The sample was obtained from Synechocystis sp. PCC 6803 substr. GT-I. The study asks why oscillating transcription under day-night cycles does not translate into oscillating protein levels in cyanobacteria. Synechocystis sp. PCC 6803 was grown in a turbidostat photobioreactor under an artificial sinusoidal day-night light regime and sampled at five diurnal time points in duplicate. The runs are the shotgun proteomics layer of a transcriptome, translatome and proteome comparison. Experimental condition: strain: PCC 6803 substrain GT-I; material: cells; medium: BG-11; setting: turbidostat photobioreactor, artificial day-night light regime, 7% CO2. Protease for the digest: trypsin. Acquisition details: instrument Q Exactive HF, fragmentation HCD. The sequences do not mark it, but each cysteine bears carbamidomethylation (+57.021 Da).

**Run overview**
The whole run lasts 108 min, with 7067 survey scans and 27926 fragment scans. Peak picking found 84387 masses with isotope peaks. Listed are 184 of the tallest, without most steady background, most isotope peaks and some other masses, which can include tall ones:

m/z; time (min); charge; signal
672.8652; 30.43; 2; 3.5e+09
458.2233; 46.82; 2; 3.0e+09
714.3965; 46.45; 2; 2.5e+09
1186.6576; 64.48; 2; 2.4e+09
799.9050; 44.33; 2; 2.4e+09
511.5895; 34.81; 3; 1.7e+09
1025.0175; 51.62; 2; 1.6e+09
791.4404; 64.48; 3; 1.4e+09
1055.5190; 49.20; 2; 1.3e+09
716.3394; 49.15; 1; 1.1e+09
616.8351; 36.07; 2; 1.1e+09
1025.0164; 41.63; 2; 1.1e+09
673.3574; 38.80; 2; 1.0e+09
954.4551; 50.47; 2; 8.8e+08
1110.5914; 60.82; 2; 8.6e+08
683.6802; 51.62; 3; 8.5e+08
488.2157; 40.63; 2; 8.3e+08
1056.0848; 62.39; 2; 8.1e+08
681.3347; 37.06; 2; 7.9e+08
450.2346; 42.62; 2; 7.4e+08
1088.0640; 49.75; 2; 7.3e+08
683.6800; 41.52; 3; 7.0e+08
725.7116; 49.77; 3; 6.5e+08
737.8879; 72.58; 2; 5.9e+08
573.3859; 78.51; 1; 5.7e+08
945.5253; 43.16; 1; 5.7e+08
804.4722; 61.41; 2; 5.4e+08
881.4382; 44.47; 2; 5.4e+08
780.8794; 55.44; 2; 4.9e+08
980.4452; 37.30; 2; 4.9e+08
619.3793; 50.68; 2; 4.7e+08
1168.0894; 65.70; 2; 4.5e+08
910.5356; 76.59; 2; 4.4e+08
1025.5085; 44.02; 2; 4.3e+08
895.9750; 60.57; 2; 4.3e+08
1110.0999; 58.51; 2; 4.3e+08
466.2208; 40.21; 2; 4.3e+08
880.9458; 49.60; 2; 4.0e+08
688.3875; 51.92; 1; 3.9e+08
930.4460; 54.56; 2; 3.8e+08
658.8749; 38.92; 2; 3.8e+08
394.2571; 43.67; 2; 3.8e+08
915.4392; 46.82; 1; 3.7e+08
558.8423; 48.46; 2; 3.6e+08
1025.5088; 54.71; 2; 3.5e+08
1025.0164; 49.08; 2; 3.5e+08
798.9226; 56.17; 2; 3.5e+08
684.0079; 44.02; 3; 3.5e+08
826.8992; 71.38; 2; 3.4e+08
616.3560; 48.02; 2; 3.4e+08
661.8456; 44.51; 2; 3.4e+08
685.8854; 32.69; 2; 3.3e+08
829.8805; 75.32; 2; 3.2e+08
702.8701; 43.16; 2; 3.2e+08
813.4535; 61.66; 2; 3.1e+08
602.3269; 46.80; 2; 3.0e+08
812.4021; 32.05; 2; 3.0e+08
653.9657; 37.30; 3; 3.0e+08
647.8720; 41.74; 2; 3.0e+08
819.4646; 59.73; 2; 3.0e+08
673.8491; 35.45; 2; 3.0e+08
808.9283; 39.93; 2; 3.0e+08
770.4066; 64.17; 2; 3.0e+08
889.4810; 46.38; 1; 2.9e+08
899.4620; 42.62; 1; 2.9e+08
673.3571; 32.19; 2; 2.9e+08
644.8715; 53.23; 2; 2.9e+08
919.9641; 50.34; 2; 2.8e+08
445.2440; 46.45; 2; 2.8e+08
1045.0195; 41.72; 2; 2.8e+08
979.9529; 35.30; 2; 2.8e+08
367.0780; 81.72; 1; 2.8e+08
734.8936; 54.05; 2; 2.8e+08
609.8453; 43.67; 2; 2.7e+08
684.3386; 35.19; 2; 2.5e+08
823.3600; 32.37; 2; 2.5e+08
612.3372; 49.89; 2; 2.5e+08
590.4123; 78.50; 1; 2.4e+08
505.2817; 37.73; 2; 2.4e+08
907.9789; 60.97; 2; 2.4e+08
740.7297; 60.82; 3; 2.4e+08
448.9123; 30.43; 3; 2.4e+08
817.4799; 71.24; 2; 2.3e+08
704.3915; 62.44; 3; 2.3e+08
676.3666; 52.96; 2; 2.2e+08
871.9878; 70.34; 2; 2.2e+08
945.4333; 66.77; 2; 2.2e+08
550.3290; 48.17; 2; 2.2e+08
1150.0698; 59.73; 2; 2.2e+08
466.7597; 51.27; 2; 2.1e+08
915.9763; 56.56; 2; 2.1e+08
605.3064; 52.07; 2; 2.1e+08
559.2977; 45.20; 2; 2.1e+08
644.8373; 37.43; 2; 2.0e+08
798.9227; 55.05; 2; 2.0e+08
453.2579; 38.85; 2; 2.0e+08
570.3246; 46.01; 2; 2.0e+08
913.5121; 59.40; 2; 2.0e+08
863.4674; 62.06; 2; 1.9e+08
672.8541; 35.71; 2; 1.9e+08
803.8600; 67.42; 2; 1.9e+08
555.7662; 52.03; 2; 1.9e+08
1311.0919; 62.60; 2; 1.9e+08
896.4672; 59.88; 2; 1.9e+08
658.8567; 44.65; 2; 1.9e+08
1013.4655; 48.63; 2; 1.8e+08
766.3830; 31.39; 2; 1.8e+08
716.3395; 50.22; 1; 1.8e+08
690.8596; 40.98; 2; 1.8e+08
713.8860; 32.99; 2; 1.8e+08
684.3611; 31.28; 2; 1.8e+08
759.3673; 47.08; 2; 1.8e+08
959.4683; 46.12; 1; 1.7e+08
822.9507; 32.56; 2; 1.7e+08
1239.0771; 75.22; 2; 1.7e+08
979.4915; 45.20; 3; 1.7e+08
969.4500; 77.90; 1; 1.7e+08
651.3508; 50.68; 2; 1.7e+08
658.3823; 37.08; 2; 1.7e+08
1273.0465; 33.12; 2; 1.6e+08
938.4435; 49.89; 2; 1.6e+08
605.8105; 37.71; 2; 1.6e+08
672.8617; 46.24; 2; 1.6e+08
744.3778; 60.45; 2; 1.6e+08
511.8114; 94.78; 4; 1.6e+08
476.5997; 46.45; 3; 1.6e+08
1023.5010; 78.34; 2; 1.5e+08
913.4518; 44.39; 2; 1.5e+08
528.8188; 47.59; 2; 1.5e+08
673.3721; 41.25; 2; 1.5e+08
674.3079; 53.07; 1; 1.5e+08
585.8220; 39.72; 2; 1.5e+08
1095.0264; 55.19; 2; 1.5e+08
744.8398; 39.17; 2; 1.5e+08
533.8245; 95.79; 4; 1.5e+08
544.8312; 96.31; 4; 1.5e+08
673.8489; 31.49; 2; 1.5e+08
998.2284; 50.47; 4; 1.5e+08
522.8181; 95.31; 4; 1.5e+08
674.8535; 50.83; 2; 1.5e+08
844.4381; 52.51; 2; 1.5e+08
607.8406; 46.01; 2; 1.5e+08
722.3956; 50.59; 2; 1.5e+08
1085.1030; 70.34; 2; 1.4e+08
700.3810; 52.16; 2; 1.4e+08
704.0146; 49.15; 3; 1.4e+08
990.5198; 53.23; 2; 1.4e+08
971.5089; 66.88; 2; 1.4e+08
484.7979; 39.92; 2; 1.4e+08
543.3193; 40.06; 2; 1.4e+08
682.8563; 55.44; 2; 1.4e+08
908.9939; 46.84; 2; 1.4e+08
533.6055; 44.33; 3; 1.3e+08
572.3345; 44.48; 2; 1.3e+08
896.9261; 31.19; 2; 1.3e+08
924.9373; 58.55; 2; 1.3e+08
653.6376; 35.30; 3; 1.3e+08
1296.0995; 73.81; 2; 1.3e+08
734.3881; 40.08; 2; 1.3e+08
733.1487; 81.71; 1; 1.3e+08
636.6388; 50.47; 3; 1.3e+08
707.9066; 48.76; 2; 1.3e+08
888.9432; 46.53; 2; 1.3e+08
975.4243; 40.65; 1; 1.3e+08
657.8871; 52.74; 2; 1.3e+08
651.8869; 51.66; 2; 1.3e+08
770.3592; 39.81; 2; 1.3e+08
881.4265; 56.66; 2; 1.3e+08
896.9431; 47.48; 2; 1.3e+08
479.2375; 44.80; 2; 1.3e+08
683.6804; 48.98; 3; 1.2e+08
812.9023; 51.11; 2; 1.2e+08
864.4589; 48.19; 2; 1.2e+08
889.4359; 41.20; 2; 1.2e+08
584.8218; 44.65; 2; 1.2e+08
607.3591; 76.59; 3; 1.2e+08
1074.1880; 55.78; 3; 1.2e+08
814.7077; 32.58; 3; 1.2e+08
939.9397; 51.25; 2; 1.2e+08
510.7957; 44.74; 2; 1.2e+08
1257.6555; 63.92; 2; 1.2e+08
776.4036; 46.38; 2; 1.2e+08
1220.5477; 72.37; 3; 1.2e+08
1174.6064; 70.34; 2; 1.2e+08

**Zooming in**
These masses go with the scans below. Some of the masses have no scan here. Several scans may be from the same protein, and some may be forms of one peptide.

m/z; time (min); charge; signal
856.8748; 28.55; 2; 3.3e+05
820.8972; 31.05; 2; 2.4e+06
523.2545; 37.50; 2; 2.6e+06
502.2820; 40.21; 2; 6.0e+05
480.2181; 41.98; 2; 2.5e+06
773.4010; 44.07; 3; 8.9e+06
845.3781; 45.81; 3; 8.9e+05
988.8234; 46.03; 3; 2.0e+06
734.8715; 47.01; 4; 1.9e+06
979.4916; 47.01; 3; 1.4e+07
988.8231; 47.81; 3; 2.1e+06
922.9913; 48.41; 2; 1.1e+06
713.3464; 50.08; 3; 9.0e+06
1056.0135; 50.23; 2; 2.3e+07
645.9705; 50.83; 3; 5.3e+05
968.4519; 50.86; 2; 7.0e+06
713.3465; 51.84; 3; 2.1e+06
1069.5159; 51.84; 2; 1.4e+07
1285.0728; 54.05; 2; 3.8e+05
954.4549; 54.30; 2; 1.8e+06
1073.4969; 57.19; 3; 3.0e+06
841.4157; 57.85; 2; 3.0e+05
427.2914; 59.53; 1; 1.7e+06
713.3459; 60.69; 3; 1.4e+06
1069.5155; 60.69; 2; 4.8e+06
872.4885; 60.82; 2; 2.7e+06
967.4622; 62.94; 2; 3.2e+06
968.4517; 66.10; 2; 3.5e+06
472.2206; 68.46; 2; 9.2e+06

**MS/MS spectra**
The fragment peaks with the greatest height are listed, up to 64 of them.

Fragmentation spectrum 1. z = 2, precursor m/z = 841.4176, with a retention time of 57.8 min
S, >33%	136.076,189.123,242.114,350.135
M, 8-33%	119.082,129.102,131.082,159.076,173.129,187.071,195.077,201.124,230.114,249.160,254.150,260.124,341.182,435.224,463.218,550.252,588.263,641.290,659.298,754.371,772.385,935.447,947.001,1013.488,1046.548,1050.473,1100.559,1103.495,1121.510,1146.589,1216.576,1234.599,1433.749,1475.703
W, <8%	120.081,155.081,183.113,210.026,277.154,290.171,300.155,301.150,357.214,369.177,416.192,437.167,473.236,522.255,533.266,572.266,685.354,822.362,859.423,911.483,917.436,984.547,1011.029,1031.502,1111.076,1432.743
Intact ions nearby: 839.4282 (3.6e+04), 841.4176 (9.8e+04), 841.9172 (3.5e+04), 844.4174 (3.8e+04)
Call: GEYLSGSQLDALSATVA
How sure: confident
From: C-phycocyanin beta subunit (cpcB, Q54714)
Peak labels: 350.135: b3; 136.076: imm(Y); 242.114: int. SAT-H2O; 189.123: y2; 201.124: int. LS; 173.129: int. LS-CO; 463.218: b4; 1121.510: b11; 187.071: b2; 1234.599: b12; 550.252: b5; 435.224: a4; 935.447: b9; 1216.576: b12-H2O; 249.160: int. YL-CO; 159.076: a2; 1103.495: b11-H2O; 260.124: int. SAT; 1475.703: b15-H2O; 1050.473: b10; 300.155: int. LDA; 290.171: y3; 277.154: int. YL; 917.436: b9-H2O; 183.113: int. LS-H2O; 822.362: b8; 522.255: a5

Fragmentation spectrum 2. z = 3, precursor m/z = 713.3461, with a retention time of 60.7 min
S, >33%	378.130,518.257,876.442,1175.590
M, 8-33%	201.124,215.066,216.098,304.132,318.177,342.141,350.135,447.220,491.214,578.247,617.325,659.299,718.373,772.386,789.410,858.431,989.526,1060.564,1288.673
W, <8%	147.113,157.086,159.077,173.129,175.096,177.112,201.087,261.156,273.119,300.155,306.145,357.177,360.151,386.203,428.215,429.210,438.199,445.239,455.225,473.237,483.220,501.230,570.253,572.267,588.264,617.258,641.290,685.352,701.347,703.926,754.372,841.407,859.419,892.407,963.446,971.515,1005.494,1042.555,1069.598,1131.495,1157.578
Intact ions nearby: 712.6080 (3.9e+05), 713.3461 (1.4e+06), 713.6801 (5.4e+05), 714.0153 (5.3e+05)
Call: [Formyl]-GEYLSGSQLDALSATVAEGNK
How sure: fairly confident
From: C-phycocyanin beta subunit (cpcB, Q54714)
Peak labels: 378.130: b3; 876.442: y9; 518.257: y5; 1175.590: y12; 718.373: y7; 350.135: a3; 491.214: b4; 789.410: y8; 989.526: y10; 318.177: y3; 1060.564: y11; 447.220: y4; 617.325: y6; 1288.673: y13; 772.386: y8-NH3; 578.247: b5; 215.066: b2; 201.124: int. LS; 858.431: y9-H2O; 216.098: int. SQ; 261.156: y2; 1157.578: y12-H2O; 360.151: int. SGSQ; 173.129: int. LS-CO; 859.419: y9-NH3; 501.230: y5-NH3; 386.203: y8-H2O²⁺; 273.119: int. GSQ; 428.215: int. QLDA; 357.177: int. QLD; 429.210: y4-H2O; 159.077: int. SA; 147.113: y1; 300.155: int. LDA; 971.515: y10-H2O; 617.258: b6-H2O; 201.087: int. AE; 1131.495: b11-H2O; 1042.555: y11-H2O; 701.347: y7-NH3; 963.446: b9

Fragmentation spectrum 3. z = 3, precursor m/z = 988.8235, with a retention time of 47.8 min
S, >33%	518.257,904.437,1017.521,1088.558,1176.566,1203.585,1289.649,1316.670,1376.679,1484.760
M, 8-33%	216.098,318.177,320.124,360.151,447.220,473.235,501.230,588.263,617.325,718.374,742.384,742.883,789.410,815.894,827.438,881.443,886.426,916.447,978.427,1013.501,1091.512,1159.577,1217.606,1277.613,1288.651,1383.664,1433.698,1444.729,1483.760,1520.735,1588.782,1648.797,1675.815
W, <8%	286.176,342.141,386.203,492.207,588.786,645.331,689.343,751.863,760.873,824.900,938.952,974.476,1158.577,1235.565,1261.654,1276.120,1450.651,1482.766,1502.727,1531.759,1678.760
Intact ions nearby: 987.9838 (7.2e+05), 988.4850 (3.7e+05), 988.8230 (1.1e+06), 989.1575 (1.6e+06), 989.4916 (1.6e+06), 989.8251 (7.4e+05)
Compared with scan 2, the neutral mass is about 826.43 Da heavier. Recurring here: that scan's y3, y4, y5, y6, y7 and y8.
Call: VVSQADARGEYLSGSQLDALS[Formyl]ATVAEGNK
How sure: fairly confident
From: C-phycocyanin beta subunit (cpcB, Q54714)
Peak labels: 1203.585: y12; 904.437: y9; 1289.649: b12; 1017.521: y10; 1088.558: y11; 1316.670: y13; 518.257: y5; 1176.566: b11; 1376.679: b13; 1013.501: b10; 318.177: y3; 718.374: y7; 447.220: y4; 1383.664: y27²⁺; 617.325: y6; 789.410: y8; 216.098: int. SQ; 1520.735: b15; 1433.698: b14; 886.426: y9-H2O; 1648.797: b16; 1675.815: y17; 827.438: b8; 881.443: b17²⁺; 1588.782: y16; 1444.729: y14; 360.151: int. SGSQ; 815.894: b16-H2O²⁺; 501.230: y5-NH3; 1261.654: a12; 760.873: b15²⁺; 1276.120: y25²⁺; 1502.727: b15-H2O; 588.786: b11²⁺; 286.176: b3; 824.900: b16²⁺; 645.331: b12²⁺; 386.203: y8-H2O²⁺; 938.952: b18²⁺; 751.863: b15-H2O²⁺; 974.476: b19²⁺; 1531.759: y15

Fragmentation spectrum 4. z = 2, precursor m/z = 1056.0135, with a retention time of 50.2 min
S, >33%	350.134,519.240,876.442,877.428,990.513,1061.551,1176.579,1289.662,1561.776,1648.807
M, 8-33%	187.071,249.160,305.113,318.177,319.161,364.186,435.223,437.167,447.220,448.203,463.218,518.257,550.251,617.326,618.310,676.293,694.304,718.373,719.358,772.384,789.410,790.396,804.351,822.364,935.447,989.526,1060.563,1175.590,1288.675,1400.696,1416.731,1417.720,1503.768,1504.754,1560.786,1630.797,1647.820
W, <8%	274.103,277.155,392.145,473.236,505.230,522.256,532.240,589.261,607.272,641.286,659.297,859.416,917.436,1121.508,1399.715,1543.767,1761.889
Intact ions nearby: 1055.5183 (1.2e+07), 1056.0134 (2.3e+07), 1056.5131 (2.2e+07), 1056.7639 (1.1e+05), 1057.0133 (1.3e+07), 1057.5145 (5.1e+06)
Against scan 1, the neutral mass is about 429.19 Da heavier. Shared peaks include that scan's b2, b3, b4, b5, b8, b9 and b11. Moved by the same mass: scan 1's y2 to 618.310 (y6 here), y3 to 719.358 (y7 here).
Call: GEYLSGSQLDALSATVAEGN[Deamidated]K
How sure: fairly confident
From: C-phycocyanin beta subunit (cpcB, Q54714)
Peak labels: 350.134: b3; 1176.579: y12; 1648.807: y17; 877.428: y9; 1289.662: y13; 1561.776: y16; 519.240: y5; 1061.551: y11; 990.513: y10; 719.358: y7; 1504.754: y15; 1417.720: y14; 319.161: y3; 790.396: y8; 463.218: b4; 550.251: b5; 618.310: y6; 187.071: b2; 448.203: y4; 1400.696: y14-NH3; 249.160: int. YL-CO; 435.223: a4; 1630.797: y17-H2O; 772.384: y8-H2O; 935.447: b9; 364.186: int. YLS; 804.351: b8-H2O; 676.293: b7-H2O; 822.364: b8; 694.304: b7; 277.155: int. YL; 1121.508: b11; 1543.767: y16-H2O; 532.240: b5-H2O; 589.261: b6-H2O; 1761.889: y18; 1399.715: y14-H2O; 917.436: b9-H2O; 522.256: a5; 607.272: b6; 859.416: y9-H2O

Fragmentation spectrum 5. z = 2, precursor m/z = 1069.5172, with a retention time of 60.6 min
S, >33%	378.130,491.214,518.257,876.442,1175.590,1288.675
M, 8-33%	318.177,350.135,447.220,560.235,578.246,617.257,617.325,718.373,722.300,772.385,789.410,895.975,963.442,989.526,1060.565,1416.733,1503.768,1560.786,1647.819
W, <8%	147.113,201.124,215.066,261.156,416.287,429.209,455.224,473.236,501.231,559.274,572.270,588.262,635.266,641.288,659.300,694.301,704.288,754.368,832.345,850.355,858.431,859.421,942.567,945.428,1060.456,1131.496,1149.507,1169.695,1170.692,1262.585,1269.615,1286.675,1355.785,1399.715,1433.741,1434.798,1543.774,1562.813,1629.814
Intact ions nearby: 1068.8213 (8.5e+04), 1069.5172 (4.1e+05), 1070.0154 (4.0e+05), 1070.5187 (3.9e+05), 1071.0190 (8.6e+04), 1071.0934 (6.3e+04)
The same neutral mass as scan 2, at another charge and at about the same time. The peaks in common include scan 2's y6, y7, y8, y9, y10, y11, y12 and y13.
Call: [Formyl]-GEYLSGSQLDALSATVAEGNK
How sure: leaning
From: C-phycocyanin beta subunit (cpcB, Q54714), if the peptide is right
Peak labels: 378.130: b3; 491.214: b4; 876.442: y9; 518.257: y5; 1175.590: y12; 1288.675: y13; 1647.819: y17; 318.177: y3; 989.526: y10; 718.373: y7; 1560.786: y16; 1060.565: y11; 350.135: a3; 578.246: b5; 789.410: y8; 447.220: y4; 617.257: b6-H2O; 963.442: b9; 617.325: y6; 1416.733: y14; 1503.768: y15; 722.300: b7; 560.235: b5-H2O; 772.385: y8-NH3; 1149.507: b11; 1399.715: y14-NH3; 704.288: b7-H2O; 832.345: b8-H2O; 1629.814: y17-H2O; 261.156: y2; 147.113: y1; 501.231: y5-NH3; 201.124: int. LS; 429.209: y4-H2O; 635.266: b6; 1131.496: b11-H2O; 858.431: y9-H2O; 1262.585: b12; 1060.456: b10-H2O; 694.301: a7; 850.355: b8; 945.428: b9-H2O; 859.421: y9-NH3; 215.066: b2

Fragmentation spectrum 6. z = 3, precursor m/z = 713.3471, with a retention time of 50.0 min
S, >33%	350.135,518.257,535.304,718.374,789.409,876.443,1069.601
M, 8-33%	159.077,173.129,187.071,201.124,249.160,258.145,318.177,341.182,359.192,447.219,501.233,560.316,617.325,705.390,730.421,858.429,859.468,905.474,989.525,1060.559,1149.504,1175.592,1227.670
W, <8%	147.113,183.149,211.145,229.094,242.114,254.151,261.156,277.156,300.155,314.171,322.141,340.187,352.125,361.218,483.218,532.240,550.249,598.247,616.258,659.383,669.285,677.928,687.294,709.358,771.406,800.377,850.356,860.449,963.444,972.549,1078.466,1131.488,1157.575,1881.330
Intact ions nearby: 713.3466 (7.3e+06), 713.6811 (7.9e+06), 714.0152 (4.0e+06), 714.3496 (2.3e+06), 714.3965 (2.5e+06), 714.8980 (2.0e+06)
Same precursor as scan 2, but 11 min earlier. A modification may sit on another residue here, which would move the fragments between the two sites. The peaks in common include that scan's y5, y6, y7, y8, y9, y10, y11 and y12.
Call: GEYLSGS[Formyl]QLDALSATVAEGNK
How sure: fairly confident
From: C-phycocyanin beta subunit (cpcB, Q54714)
Peak labels: 876.443: y9; 350.135: b3; 518.257: y5; 718.374: y7; 789.409: y8; 617.325: y6; 201.124: int. LS; 173.129: int. LS-CO; 318.177: y3; 187.071: b2; 159.077: a2; 989.525: y10; 447.219: y4; 1175.592: y12; 1149.504: b11; 359.192: int. SATV; 858.429: y9-H2O; 249.160: int. YL-CO; 1060.559: y11; 258.145: int. LSG; 501.233: y5-NH3; 963.444: b9; 1157.575: y12-H2O; 771.406: y8-H2O; 1078.466: b10; 300.155: int. LDA; 277.156: int. YL; 261.156: y2; 850.356: b8; 1131.488: b11-H2O; 550.249: b5; 532.240: b5-H2O; 322.141: a3; 147.113: y1

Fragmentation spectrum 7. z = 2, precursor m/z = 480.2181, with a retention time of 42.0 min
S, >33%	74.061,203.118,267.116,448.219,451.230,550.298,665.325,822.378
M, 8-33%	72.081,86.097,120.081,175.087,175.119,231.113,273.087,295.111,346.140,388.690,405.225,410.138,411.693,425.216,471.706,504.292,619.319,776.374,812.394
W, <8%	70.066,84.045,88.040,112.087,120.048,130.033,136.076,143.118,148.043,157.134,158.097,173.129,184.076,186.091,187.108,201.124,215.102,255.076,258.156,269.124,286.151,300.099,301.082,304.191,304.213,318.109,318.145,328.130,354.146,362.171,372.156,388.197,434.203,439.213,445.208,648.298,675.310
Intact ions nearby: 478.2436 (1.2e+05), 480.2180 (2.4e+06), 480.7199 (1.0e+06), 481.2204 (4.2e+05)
Call: M[Oxidation]FDVFT[Formyl]R
How sure: fairly confident
From: C-phycocyanin beta subunit (cpcB, Q54714)
Peak labels: 665.325: y5; 267.116: a2; 448.219: prec-CH4SO²⁺; 550.298: y4; 451.230: y3; 72.081: imm(V); 120.081: imm(F); 812.394: y6; 295.111: b2; 175.119: y1; 410.138: b3; 471.706: prec-NH3²⁺; 346.140: b3-CH4SO; 231.113: b2-CH4SO; 434.203: y3-NH3; 648.298: y5-NH3; 215.102: int. DV; 286.151: y2-H2O; 187.108: int. DV-CO; 362.171: int. FDV; 112.087: imm(R-NH3); 445.208: b4-CH4SO; 120.048: a1; 88.040: imm(D)

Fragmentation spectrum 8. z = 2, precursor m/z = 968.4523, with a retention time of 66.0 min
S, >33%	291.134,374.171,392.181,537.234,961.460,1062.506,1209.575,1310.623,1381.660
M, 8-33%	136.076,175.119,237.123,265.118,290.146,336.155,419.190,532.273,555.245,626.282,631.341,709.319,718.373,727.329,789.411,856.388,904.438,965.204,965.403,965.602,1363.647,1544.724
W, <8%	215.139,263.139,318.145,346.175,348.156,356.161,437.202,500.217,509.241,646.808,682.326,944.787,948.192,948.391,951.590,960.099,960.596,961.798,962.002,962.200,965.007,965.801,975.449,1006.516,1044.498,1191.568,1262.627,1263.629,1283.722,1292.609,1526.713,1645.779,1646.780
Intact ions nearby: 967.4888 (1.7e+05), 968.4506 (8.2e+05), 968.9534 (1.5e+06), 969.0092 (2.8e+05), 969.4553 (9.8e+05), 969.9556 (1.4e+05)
Call: [Formyl]-YVTYATFTGDASVLEDR
How sure: fairly confident
From: C-phycocyanin beta subunit (cpcB, Q54714)
Peak labels: 374.171: b3-H2O; 1062.506: y10; 537.234: b4-H2O; 961.460: y9; 1310.623: y12; 392.181: b3; 1209.575: y11; 1381.660: y13; 291.134: b2; 789.411: y7; 555.245: b4; 532.273: y4; 175.119: y1; 626.282: b5; 709.319: b6-H2O; 419.190: y3; 290.146: y2; 718.373: y6; 904.438: y8; 1363.647: y13-H2O; 136.076: imm(Y); 856.388: b7-H2O; 265.118: int. TY; 1544.724: y14; 336.155: int. TYA; 631.341: y5; 727.329: b6; 237.123: int. TY-CO; 1292.609: y12-H2O; 318.145: int. TYA-H2O; 1526.713: y14-H2O; 263.139: a2; 1044.498: y10-H2O; 1191.568: y11-H2O; 1646.780: y15 13C; 646.808: y12-H2O²⁺; 975.449: b8; 1645.779: y15; 437.202: int. TYAT; 682.326: y13-H2O²⁺

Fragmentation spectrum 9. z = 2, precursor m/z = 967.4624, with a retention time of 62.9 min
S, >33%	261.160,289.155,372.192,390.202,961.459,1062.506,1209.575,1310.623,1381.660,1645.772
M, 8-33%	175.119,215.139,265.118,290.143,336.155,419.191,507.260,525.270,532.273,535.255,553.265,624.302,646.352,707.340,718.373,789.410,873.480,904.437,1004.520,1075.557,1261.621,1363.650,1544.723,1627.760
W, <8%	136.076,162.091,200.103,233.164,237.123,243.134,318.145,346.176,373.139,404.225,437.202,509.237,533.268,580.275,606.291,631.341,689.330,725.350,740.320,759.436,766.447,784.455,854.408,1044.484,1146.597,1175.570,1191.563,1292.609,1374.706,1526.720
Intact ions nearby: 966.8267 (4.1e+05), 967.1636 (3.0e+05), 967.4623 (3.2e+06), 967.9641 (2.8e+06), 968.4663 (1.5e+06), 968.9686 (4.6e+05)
Against scan 8, the neutral mass is about 1.98 Da lighter. Recurring here: that scan's y8, y9, y10, y11, y12, y13, y14 and y15. Moved by the same mass: that scan's b2 to 289.155, b3 to 390.202, b4 to 553.265, b5 to 624.302, b6 to 725.350.
Call: [Delta:H(2)C(2)]-YVTYATFTGDASVLEDR
How sure: leaning
From: C-phycocyanin beta subunit (cpcB, Q54714), if the peptide is right
Peak labels: 261.160: a2; 1310.623: y12; 289.155: b2; 1062.506: y10; 390.202: b3; 1645.772: y15; 1209.575: y11; 961.459: y9; 1381.660: y13; 372.192: b3-H2O; 707.340: b6-H2O; 789.410: y7; 535.255: b4-H2O; 624.302: b5; 553.265: b4; 1544.723: y14; 175.119: y1; 419.191: y3; 532.273: y4; 290.143: y2; 904.437: y8; 525.270: a4; 718.373: y6; 1627.760: y15-H2O; 215.139: int. LE-CO; 1363.650: y13-H2O; 265.118: int. TY; 336.155: int. TYA; 162.091: a1; 854.408: b7-H2O; 725.350: b6; 237.123: int. TY-CO; 1292.609: y12-H2O; 631.341: y5; 1526.720: y14-H2O; 437.202: int. TYAT; 243.134: int. LE; 606.291: b5-H2O; 136.076: imm(Y); 1191.563: y11-H2O; 318.145: int. TYA-H2O

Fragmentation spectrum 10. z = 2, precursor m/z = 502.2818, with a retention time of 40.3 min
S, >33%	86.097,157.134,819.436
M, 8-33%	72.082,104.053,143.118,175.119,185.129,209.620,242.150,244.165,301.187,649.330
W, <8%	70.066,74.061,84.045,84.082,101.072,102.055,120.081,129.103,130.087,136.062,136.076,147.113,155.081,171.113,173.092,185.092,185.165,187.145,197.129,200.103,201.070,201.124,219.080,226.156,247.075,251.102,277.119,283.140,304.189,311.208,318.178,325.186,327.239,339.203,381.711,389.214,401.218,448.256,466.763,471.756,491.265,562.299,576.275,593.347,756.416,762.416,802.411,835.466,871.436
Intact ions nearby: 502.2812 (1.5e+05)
Call: ALGLSNFGPK
How sure: confident
From: Slr1503 protein (slr1503, P73939)
Peak labels: 157.134: a2; 86.097: imm(L/I); 819.436: y8; 649.330: y6; 185.129: b2; 242.150: b3; 301.187: y3; 143.118: int. LG-CO; 244.165: y2; 129.103: y1-H2O; 762.416: y7; 120.081: imm(F); 70.066: imm(P); 448.256: y4; 147.113: y1; 171.113: int. LG; 562.299: y5; 226.156: y2-H2O; 130.087: y1-NH3; 84.082: imm(K-NH3); 381.711: y7²⁺; 155.081: int. GP; 802.411: y8-NH3; 466.763: y9²⁺; 401.218: y8-H2O²⁺; 201.124: int. LS

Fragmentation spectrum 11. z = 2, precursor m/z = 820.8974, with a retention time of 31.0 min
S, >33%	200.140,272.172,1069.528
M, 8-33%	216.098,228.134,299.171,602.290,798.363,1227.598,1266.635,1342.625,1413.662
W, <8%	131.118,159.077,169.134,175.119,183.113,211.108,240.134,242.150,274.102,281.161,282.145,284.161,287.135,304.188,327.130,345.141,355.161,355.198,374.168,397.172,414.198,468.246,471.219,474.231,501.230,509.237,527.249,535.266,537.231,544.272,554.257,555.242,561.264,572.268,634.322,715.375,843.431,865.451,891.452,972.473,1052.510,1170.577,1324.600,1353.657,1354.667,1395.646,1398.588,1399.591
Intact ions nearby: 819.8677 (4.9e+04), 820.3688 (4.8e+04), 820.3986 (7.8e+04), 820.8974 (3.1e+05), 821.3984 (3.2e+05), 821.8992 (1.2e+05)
Call: NLADGTPEQIQSDPR
How sure: confident
From: Conserved component of ABC transporter for natural amino acids (natA, Q55164)
Peak labels: 272.172: y2; 1069.528: y9; 200.140: a2; 228.134: b2; 1342.625: y12; 1227.598: y11; 299.171: b3; 1413.662: y13; 602.290: y5; 216.098: int. QS; 798.363: b8; 572.268: b6; 554.257: b6-H2O; 1170.577: y10; 414.198: b4; 355.161: int. PEQ; 843.431: y7; 715.375: y6; 175.119: y1; 535.266: y9²⁺; 474.231: y4; 555.242: b6-NH3; 282.145: b3-NH3; 345.141: int. ADGT; 471.219: b5; 397.172: b4-NH3; 468.246: int. PEQI; 211.108: b2-NH3; 544.272: a6; 242.150: int. QI; 274.102: int. DGT; 1395.646: y13-H2O; 1052.510: y9-NH3; 159.077: int. GT; 281.161: b3-H2O; 972.473: y8

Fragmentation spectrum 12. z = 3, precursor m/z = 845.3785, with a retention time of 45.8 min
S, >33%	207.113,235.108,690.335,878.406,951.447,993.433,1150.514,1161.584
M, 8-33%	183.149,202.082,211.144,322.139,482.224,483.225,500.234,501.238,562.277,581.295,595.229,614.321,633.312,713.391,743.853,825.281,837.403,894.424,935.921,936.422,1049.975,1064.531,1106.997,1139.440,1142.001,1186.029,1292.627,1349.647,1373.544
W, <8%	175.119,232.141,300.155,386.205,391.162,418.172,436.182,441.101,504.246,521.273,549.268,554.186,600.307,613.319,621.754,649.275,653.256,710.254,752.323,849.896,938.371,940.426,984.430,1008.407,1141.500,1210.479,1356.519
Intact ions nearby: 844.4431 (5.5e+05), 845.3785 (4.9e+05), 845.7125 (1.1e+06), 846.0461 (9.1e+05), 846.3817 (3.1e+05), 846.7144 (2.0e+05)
Call: YASNLDDGPDHGMPLGGFGAGCIGR
How sure: confident
From: Sll1775 protein (sll1775, P73619)
Peak labels: 1161.584: y12; 951.447: y10; 207.113: a2; 1150.514: y23²⁺; 235.108: b2; 993.433: y20²⁺; 878.406: y18²⁺; 690.335: y7; 581.295: y12²⁺; 562.277: y5; 894.424: y9; 1373.544: b13; 1049.975: y21²⁺; 936.422: y19²⁺ 13C; 1349.647: y14; 935.921: y19²⁺; 1064.531: y11; 1106.997: y22²⁺; 837.403: y8; 183.149: int. PL-CO; 1142.001: y23-NH3²⁺; 202.082: int. SN; 1186.029: y24²⁺; 743.853: y15²⁺; 633.312: y6; 322.139: b3; 211.144: int. PL; 1292.627: y13; 418.172: b4-H2O; 621.754: b12²⁺; 175.119: y1; 1356.519: b13-NH3; 549.268: b5; 386.205: int. ASNL; 232.141: y2; 436.182: b4; 984.430: y20-H2O²⁺; 521.273: a5; 1141.500: y23-H2O²⁺; 849.896: y17²⁺

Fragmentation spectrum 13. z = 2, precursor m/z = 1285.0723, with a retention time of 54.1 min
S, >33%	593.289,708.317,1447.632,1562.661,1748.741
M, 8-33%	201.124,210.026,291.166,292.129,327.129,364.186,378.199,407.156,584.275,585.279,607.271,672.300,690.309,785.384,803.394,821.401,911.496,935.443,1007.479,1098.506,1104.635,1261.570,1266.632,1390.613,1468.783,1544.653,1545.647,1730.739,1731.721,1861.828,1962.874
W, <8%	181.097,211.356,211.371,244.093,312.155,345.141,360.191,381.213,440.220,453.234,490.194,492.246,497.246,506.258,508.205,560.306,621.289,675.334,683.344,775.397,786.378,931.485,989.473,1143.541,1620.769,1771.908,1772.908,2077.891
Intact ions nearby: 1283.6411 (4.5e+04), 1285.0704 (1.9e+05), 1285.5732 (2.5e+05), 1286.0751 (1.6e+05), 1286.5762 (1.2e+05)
Call: SLYQDTLWN[Deamidated]GEYYNLDSQSGSK
How sure: confident
From: Sll1775 protein (sll1775, P73619)
Peak labels: 1562.661: y14; 1748.741: b14; 708.317: b6; 1447.632: y13; 593.289: y6; 935.443: y9; 821.401: b7; 292.129: int. YQ; 1261.570: y11; 1098.506: y10; 407.156: int. YQD; 1861.828: b15; 378.199: y4; 690.309: b6-H2O; 803.394: b7-H2O; 1731.721: b14-NH3; 1545.647: y14-NH3; 1390.613: y12; 364.186: b3; 1962.874: y17; 201.124: b2; 1544.653: y14-H2O; 1730.739: b14-H2O; 1007.479: b8; 291.166: y3; 327.129: int. QDT-H2O; 607.271: b5; 2077.891: y18; 345.141: int. QDT; 506.258: y5; 244.093: int. QD; 508.205: int. YQDT; 989.473: b8-H2O; 492.246: b4; 360.191: y4-H2O

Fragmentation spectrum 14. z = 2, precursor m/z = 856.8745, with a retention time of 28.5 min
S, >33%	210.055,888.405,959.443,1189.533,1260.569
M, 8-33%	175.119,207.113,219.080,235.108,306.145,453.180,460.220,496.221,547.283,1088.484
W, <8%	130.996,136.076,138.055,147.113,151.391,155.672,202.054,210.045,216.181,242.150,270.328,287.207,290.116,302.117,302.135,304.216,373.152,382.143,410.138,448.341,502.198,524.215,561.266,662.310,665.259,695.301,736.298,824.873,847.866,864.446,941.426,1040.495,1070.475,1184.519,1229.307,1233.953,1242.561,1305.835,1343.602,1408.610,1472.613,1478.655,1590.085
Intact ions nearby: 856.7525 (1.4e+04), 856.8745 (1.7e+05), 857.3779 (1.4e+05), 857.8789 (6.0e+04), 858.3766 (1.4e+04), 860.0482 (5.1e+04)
Call: AYAM[Oxidation]ATEAPEDGSLDR
How sure: confident
From: Sll1775 protein (sll1775, P73619)
Peak labels: 888.405: y8; 959.443: y9; 1189.533: y11; 1260.569: y12; 1088.484: y10; 306.145: b3; 547.283: y5; 219.080: int. AM[Oxidation]; 453.180: b4; 207.113: a2; 175.119: y1; 235.108: b2; 496.221: a5; 460.220: b5-CH4SO; 136.076: imm(Y); 824.873: prec-CH4SO²⁺; 736.298: b7-H2O; 382.143: int. YAM[Oxidation]; 290.116: int. AM[Oxidation]A; 1242.561: y12-H2O; 1070.475: y10-H2O; 524.215: b5; 662.310: y6; 695.301: y13-H2O²⁺; 1343.602: y13-CH4SO; 1478.655: y14; 302.135: int. ATE; 847.866: prec-H2O²⁺; 561.266: b6-CH4SO; 941.426: y9-H2O

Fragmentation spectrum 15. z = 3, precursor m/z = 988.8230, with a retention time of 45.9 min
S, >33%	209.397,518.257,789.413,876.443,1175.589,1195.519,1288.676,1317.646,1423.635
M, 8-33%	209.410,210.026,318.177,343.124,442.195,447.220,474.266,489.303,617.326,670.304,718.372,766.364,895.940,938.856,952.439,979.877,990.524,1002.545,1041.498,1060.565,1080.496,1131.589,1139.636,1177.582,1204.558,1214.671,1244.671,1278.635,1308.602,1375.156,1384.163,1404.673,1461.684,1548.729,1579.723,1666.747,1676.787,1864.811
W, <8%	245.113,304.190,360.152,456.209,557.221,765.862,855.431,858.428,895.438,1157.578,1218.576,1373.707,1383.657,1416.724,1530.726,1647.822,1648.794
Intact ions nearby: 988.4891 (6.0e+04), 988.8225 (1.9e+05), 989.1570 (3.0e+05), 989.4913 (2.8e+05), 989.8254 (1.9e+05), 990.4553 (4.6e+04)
Same precursor as scan 3, but 2 min earlier. A modification may sit on another residue here, which would move the fragments between the two sites. The peaks in common include that scan's y3, y4, y5, y6, y7, y8 and y27²⁺.
Call: VVS[Formyl]QADARGEYLSGSQLDALSATVAEGNK
How sure: leaning
From: C-phycocyanin beta subunit (cpcB, Q54714), if the peptide is right
Peak labels: 876.443: y9; 1175.589: y12; 1317.646: b12; 789.413: y8; 518.257: y5; 1288.676: y13; 1060.565: y11; 1204.558: b11; 318.177: y3; 718.372: y7; 1404.673: b13; 447.220: y4; 1041.498: b10; 1548.729: b15; 1461.684: b14; 617.326: y6; 1384.163: y27²⁺ 13C; 1676.787: b16; 1375.156: y27-NH3²⁺; 895.940: b17²⁺ 13C; 1383.657: y27²⁺; 1416.724: y14; 765.862: b15-H2O²⁺; 360.152: int. SGSQ; 895.438: b17²⁺; 1530.726: b15-H2O; 1648.794: a16; 855.431: b8; 1647.822: y17; 858.428: y9-H2O; 1157.578: y12-H2O

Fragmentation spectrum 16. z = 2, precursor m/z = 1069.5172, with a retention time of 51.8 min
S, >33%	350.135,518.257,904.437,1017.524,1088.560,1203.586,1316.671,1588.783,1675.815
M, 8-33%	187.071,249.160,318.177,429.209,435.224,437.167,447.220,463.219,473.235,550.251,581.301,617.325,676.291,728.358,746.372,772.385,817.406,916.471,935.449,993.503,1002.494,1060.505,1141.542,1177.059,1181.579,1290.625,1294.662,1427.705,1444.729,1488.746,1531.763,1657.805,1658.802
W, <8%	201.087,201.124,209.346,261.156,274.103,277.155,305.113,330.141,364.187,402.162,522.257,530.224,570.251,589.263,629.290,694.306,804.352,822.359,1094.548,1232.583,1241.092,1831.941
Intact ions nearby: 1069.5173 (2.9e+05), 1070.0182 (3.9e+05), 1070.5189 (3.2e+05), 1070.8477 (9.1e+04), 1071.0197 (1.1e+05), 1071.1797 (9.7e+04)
Same neutral mass as scan 6, in a different charge state, but 2 min later. A modification may sit on another residue here, which would move the fragments between the two sites. The peaks in common include scan 6's b2, b3, b5, y2, y3, y4, y5 and y6.
Call: GEYLSGSQLDALSAT[Formyl]VAEGNK
How sure: fairly confident
From: C-phycocyanin beta subunit (cpcB, Q54714)
Peak labels: 350.135: b3; 904.437: y9; 1203.586: y12; 1675.815: y17; 1316.671: y13; 1588.783: y16; 518.257: y5; 1088.560: y11; 1017.524: y10; 318.177: y3; 447.220: y4; 817.406: y8; 1444.729: y14; 728.358: y7-H2O; 1531.763: y15; 187.071: b2; 617.325: y6; 463.219: b4; 249.160: int. YL-CO; 1427.705: y14-NH3; 550.251: b5; 1658.802: y17-NH3; 435.224: a4; 1060.505: prec-H2O²⁺; 676.291: b7-H2O; 935.449: b9; 429.209: y4-H2O; 746.372: y7; 1657.805: y17-H2O; 277.155: int. YL; 804.352: b8-H2O; 822.359: b8; 694.306: b7; 364.187: int. YLS; 201.124: int. LS; 589.263: b6-H2O; 261.156: y2; 522.257: a5; 201.087: int. AT[Formyl]

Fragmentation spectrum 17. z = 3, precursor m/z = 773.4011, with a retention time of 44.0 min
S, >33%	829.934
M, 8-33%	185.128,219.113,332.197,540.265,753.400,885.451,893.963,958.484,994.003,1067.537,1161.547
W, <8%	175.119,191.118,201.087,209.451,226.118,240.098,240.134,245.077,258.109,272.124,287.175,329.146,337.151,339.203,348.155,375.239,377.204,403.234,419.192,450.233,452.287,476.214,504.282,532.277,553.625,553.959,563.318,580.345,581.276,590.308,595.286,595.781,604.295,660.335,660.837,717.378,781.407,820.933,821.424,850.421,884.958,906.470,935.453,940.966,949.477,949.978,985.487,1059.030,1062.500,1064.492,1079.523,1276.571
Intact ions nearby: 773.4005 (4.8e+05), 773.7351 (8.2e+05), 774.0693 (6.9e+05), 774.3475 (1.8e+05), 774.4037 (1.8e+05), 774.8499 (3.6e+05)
Call: ALFAEQPQLIQPGGN[Deamidated]AYTSRR
How sure: fairly confident
From: C-phycocyanin beta subunit (cpcB, Q54714)
Peak labels: 829.934: y15²⁺; 994.003: y18²⁺; 1067.537: y19²⁺; 753.400: y6; 958.484: y17²⁺; 185.128: b2; 332.197: b3; 885.451: b8; 893.963: y16²⁺; 540.265: y10²⁺; 219.113: int. FA; 949.978: y17-NH3²⁺; 821.424: y15-NH3²⁺; 348.155: int. FAE; 191.118: int. FA-CO; 403.234: b4; 377.204: y6²⁺; 717.378: y13²⁺; 580.345: int. PQLIQ; 339.203: int. PQL; 1079.523: y10; 1062.500: y10-NH3; 660.837: y12²⁺; 175.119: y1; 949.477: y17-H2O²⁺; 884.958: y16-H2O²⁺; 201.087: int. AE; 476.214: int. FAEQ; 595.781: y11-NH3²⁺; 532.277: b5; 781.407: y14²⁺; 226.118: int. QP; 258.109: int. EQ; 985.487: y18-NH3²⁺; 329.146: int. AEQ; 660.335: b6; 452.287: int. PQLI; 1059.030: y19-NH3²⁺; 604.295: y11²⁺; 240.098: int. EQ-H2O; 504.282: a5; 820.933: y15-H2O²⁺; 850.421: y7-H2O; 375.239: a4; 595.286: y11-H2O²⁺

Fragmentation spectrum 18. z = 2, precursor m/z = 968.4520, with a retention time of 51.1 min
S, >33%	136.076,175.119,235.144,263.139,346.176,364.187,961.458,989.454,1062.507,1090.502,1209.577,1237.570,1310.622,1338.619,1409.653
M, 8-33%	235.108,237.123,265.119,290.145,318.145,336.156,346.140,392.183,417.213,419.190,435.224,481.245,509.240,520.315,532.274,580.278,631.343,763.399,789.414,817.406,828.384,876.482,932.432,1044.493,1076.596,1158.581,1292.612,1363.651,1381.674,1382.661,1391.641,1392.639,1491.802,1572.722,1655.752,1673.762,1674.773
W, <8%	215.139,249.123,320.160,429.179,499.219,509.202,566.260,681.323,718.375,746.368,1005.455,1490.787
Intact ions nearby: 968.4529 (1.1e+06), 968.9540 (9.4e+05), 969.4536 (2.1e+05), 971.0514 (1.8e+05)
The same precursor as scan 8, but 15 min earlier. A modification may sit on another residue here, which would move the fragments between the two sites. The peaks in common include that scan's y1, y2, y3, y4 and y5.
Call: YVTYATFTGDAS[Formyl]VLEDR
How sure: fairly confident
From: C-phycocyanin beta subunit (cpcB, Q54714)
Peak labels: 1338.619: y12; 235.144: a2; 1090.502: y10; 989.454: y9; 136.076: imm(Y); 1237.570: y11; 346.176: b3-H2O; 263.139: b2; 1409.653: y13; 175.119: y1; 364.187: b3; 817.406: y7; 419.190: y3; 1674.773: y15 13C; 265.119: int. TY; 336.156: int. TYA; 1572.722: y14; 532.274: y4; 237.123: int. TY-CO; 1673.762: y15; 290.145: y2; 509.240: b4-H2O; 318.145: int. TYA-H2O; 932.432: y8; 1655.752: y15-H2O; 631.343: y5; 1392.639: y13-NH3; 235.108: int. YA; 435.224: int. VTYA; 580.278: b5-H2O; 1391.641: y13-H2O; 249.123: int. TF; 681.323: b6-H2O; 746.368: y6; 320.160: int. ATF

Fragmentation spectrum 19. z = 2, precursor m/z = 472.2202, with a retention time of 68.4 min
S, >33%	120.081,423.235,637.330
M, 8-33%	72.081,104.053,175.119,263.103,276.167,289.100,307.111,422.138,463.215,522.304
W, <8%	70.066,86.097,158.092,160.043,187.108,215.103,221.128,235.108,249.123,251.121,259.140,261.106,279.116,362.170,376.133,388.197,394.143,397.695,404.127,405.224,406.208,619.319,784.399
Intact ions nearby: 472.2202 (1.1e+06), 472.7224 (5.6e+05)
Call: [Formyl]-MFDVFTR
How sure: leaning
From: C-phycocyanin beta subunit (cpcB, Q54714), if the peptide is right
Peak labels: 120.081: imm(F); 423.235: y3; 637.330: y5; 522.304: y4; 307.111: b2; 263.103: int. FD; 175.119: y1; 289.100: b2-H2O; 463.215: prec-H2O²⁺; 104.053: imm(M); 276.167: y2; 72.081: imm(V); 422.138: b3; 404.127: b3-H2O; 259.140: y2-NH3; 406.208: y3-NH3; 187.108: int. DV-CO; 235.108: int. FD-CO; 619.319: y5-H2O; 158.092: y1-NH3; 279.116: a2; 784.399: y6; 249.123: int. FT; 394.143: a3; 160.043: b1; 405.224: y3-H2O; 221.128: int. FT-CO; 215.103: int. DV; 362.170: int. FDV

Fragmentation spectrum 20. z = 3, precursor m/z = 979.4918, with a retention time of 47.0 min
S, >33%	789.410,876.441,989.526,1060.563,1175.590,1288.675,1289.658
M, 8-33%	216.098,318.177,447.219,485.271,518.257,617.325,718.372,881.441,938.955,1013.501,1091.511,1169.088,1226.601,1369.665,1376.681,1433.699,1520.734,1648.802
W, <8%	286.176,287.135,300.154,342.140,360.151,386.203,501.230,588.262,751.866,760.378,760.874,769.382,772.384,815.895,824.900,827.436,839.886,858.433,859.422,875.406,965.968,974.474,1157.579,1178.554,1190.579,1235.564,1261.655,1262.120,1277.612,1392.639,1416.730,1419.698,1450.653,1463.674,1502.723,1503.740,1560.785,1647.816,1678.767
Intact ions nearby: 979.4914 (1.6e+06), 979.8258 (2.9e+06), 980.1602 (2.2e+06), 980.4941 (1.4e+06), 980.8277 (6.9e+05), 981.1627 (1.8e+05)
Compared with scan 3, the neutral mass is about 28.00 Da lighter. Recurring here: that scan's b18²⁺, b19²⁺, y3, y4, y5, y6, y7 and y8. Shifted by that mass: scan 3's y9 to 876.441, y10 to 989.526, y11 to 1060.563, y12 to 1175.590, y13 to 1288.675.
Call: VVSQADARGEYLSGSQLDALSATVAEGNK
How sure: confident
From: C-phycocyanin beta subunit (cpcB, Q54714)
Peak labels: 876.441: y9; 1175.590: y12; 1289.658: b12; 989.526: y10; 1060.563: y11; 1288.675: y13; 789.410: y8; 518.257: y5; 718.372: y7; 318.177: y3; 1376.681: b13; 447.219: y4; 1369.665: y27²⁺; 1013.501: b10; 617.325: y6; 1520.734: b15; 1648.802: b16; 216.098: int. SQ; 1433.699: b14; 1226.601: y24²⁺; 881.441: b17²⁺; 485.271: b5; 938.955: b18²⁺; 1169.088: y23²⁺; 815.895: b16-H2O²⁺; 974.474: b19²⁺; 386.203: y8-H2O²⁺; 824.900: b16²⁺; 1647.816: y17; 1262.120: y25²⁺; 1416.730: y14; 858.433: y9-H2O; 760.874: b15²⁺; 501.230: y5-NH3; 751.866: b15-H2O²⁺; 1502.723: b15-H2O; 827.436: b8; 1560.785: y16; 286.176: b3; 287.135: int. SQA; 360.151: int. SGSQ; 300.154: int. LDA; 965.968: b19-NH3²⁺; 1261.655: a12; 1157.579: y12-H2O; 859.422: y9-NH3; 772.384: y8-NH3

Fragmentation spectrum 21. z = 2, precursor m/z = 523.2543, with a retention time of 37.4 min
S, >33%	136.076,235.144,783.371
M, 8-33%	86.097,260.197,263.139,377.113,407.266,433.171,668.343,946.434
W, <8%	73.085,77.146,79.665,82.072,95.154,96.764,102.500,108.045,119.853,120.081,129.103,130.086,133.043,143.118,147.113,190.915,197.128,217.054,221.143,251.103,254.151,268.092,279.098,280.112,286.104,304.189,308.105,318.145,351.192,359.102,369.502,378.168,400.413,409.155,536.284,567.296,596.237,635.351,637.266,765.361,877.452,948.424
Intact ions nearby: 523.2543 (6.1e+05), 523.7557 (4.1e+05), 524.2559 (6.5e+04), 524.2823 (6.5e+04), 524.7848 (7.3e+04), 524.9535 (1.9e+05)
Call: VYDTCFLK
How sure: confident
From: Sll1775 protein (sll1775, P73619)
Peak labels: 136.076: imm(Y); 235.144: a2; 783.371: y6; 946.434: y7; 668.343: y5; 377.113: int. DTC; 263.139: b2; 86.097: imm(L/I); 260.197: y2; 407.266: y3; 147.113: y1; 567.296: y4; 359.102: int. DTC-H2O; 130.086: y1-NH3; 409.155: int. TCF; 765.361: y6-H2O; 280.112: int. CF-CO; 308.105: int. CF; 133.043: imm(C(cam)); 279.098: int. YD; 120.081: imm(F); 251.103: int. YD-CO; 378.168: b3; 129.103: y1-H2O

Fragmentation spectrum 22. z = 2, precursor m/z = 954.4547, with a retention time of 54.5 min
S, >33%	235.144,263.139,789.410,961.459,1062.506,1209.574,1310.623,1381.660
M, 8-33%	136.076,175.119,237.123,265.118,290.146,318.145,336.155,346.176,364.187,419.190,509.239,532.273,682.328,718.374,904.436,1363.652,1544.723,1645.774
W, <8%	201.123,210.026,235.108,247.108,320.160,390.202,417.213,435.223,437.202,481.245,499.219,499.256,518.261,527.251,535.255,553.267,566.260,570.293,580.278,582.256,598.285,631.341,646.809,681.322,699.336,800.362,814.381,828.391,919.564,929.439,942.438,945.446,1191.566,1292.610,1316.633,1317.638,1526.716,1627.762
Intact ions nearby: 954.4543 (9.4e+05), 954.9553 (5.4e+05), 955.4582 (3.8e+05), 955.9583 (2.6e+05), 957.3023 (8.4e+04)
Against scan 18, this peptide measures about 27.99 Da lighter. Recurring here: scan 18's b2, b3, y1, y2, y3, y4 and y5. Shifted by that mass: that scan's y6 to 718.374, y7 to 789.410, y8 to 904.436, y9 to 961.459, y10 to 1062.506.
Call: YVTYATFTGDASVLEDR
How sure: confident
From: C-phycocyanin beta subunit (cpcB, Q54714)
Peak labels: 1310.623: y12; 1062.506: y10; 1209.574: y11; 961.459: y9; 1381.660: y13; 235.144: a2; 263.139: b2; 789.410: y7; 136.076: imm(Y); 364.187: b3; 346.176: b3-H2O; 1645.774: y15; 1544.723: y14; 336.155: int. TYA; 265.118: int. TY; 237.123: int. TY-CO; 175.119: y1; 290.146: y2; 419.190: y3; 532.273: y4; 718.374: y6; 904.436: y8; 509.239: b4-H2O; 1363.652: y13-H2O; 318.145: int. TYA-H2O; 682.328: y13-H2O²⁺; 681.322: b6-H2O; 435.223: int. VTYA; 235.108: int. YA; 1292.610: y12-H2O; 631.341: y5; 580.278: b5-H2O; 814.381: y15-H2O²⁺; 201.123: int. VT; 437.202: int. TYAT; 598.285: b5; 828.391: b7-H2O; 1627.762: y15-H2O; 320.160: int. ATF; 499.256: a4; 570.293: a5; 646.809: y12-H2O²⁺; 1526.716: y14-H2O; 945.446: prec-H2O²⁺; 1191.566: y11-H2O; 929.439: b8-H2O; 527.251: b4; 699.336: b6; 247.108: int. TY-H2O

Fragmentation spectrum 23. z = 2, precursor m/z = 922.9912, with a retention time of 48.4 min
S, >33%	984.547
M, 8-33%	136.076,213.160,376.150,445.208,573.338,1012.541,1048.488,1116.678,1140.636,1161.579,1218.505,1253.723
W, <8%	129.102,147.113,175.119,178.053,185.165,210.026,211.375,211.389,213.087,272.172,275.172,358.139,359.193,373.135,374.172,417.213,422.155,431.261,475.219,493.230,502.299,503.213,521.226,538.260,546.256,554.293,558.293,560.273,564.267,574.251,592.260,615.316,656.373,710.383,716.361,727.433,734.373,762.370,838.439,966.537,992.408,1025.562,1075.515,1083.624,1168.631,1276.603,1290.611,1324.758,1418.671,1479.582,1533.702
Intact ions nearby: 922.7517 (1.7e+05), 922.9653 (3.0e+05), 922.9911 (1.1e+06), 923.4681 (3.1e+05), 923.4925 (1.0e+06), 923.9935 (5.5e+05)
Call: [Formyl]-ETYVALGVPGASVAAGVQK
How sure: doubtful
Alternatives: ET[Formyl]YVALGVPGASVAAGVQK (doubtful)
The fragments leave the site open.
From: C-phycocyanin beta subunit (cpcB, Q54714), if the peptide is right
Peak labels (first sequence): 984.547: y11; 1140.636: y13; 136.076: imm(Y); 573.338: y6; 1253.723: y14; 1324.758: y15; 431.261: y4; 422.155: b3; 502.299: y5; 574.251: b5-H2O; 1083.624: y12; 521.226: b4; 564.267: a5; 762.370: b7; 503.213: b4-H2O; 734.373: a7; 592.260: b5; 966.537: y11-H2O; 147.113: y1; 493.230: a4; 129.102: y1-H2O; 275.172: y2

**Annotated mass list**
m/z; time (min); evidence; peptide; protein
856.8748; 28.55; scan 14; AYAM[Oxidation]ATEAPEDGSLDR; Sll1775 protein (P73619)
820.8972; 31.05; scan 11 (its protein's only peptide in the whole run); NLADGTPEQIQSDPR; natA (rests on one peptide)
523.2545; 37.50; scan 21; VYDTCFLK; Sll1775 protein (P73619)
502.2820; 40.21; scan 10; ALGLSNFGPK; Slr1503 protein (P73939)
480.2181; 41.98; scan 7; M[Oxidation]FDVFT[Formyl]R; cpcB
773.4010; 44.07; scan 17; ALFAEQPQLIQPGGN[Deamidated]AYTSRR; cpcB
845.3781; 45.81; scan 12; YASNLDDGPDHGMPLGGFGAGCIGR; Sll1775 protein (P73619)
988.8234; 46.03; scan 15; VVS[Formyl]QADARGEYLSGSQLDALSATVAEGNK (uncertain); cpcB, if the peptide is right
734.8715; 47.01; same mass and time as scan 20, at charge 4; VVSQADARGEYLSGSQLDALSATVAEGNK; cpcB
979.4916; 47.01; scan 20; VVSQADARGEYLSGSQLDALSATVAEGNK; cpcB
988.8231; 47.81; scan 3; VVSQADARGEYLSGSQLDALS[Formyl]ATVAEGNK; cpcB
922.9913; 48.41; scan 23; [Formyl]-ETYVALGVPGASVAAGVQK (only a guess); cpcB, if the peptide is right
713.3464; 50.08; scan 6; GEYLSGS[Formyl]QLDALSATVAEGNK; cpcB
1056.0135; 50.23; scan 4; GEYLSGSQLDALSATVAEGN[Deamidated]K; cpcB
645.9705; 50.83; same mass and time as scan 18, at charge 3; YVTYATFTGDAS[Formyl]VLEDR; cpcB
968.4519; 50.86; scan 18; YVTYATFTGDAS[Formyl]VLEDR; cpcB
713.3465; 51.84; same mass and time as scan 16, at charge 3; GEYLSGSQLDALSAT[Formyl]VAEGNK; cpcB
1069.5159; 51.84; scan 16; GEYLSGSQLDALSAT[Formyl]VAEGNK; cpcB
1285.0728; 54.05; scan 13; SLYQDTLWN[Deamidated]GEYYNLDSQSGSK; Sll1775 protein (P73619)
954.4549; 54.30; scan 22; YVTYATFTGDASVLEDR; cpcB
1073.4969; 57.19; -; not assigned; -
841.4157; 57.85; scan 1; GEYLSGSQLDALSATVA; cpcB
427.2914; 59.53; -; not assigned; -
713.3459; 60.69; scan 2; [Formyl]-GEYLSGSQLDALSATVAEGNK; cpcB
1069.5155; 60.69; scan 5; [Formyl]-GEYLSGSQLDALSATVAEGNK (uncertain); cpcB, if the peptide is right
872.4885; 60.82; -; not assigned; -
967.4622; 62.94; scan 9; [Delta:H(2)C(2)]-YVTYATFTGDASVLEDR (uncertain); cpcB, if the peptide is right
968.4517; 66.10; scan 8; [Formyl]-YVTYATFTGDASVLEDR; cpcB
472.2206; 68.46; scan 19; [Formyl]-MFDVFTR (uncertain); cpcB, if the peptide is right

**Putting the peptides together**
- Scans 1, 2, 3, 4, 6, 7, 8, 16, 17, 18, 20 and 22: 6 peptides of C-phycocyanin beta subunit (cpcB, Q54714). These scans cover residues 1-36, 58-78 and 92-108 of its 172 residues. Scans 5, 9, 15, 19 and 23 may belong here too.
- Scans 12, 13, 14 and 21: 4 peptides of Sll1775 protein (sll1775, P73619). These scans cover residues 31-55, 94-109, 636-657 and 691-698 of its 817 residues.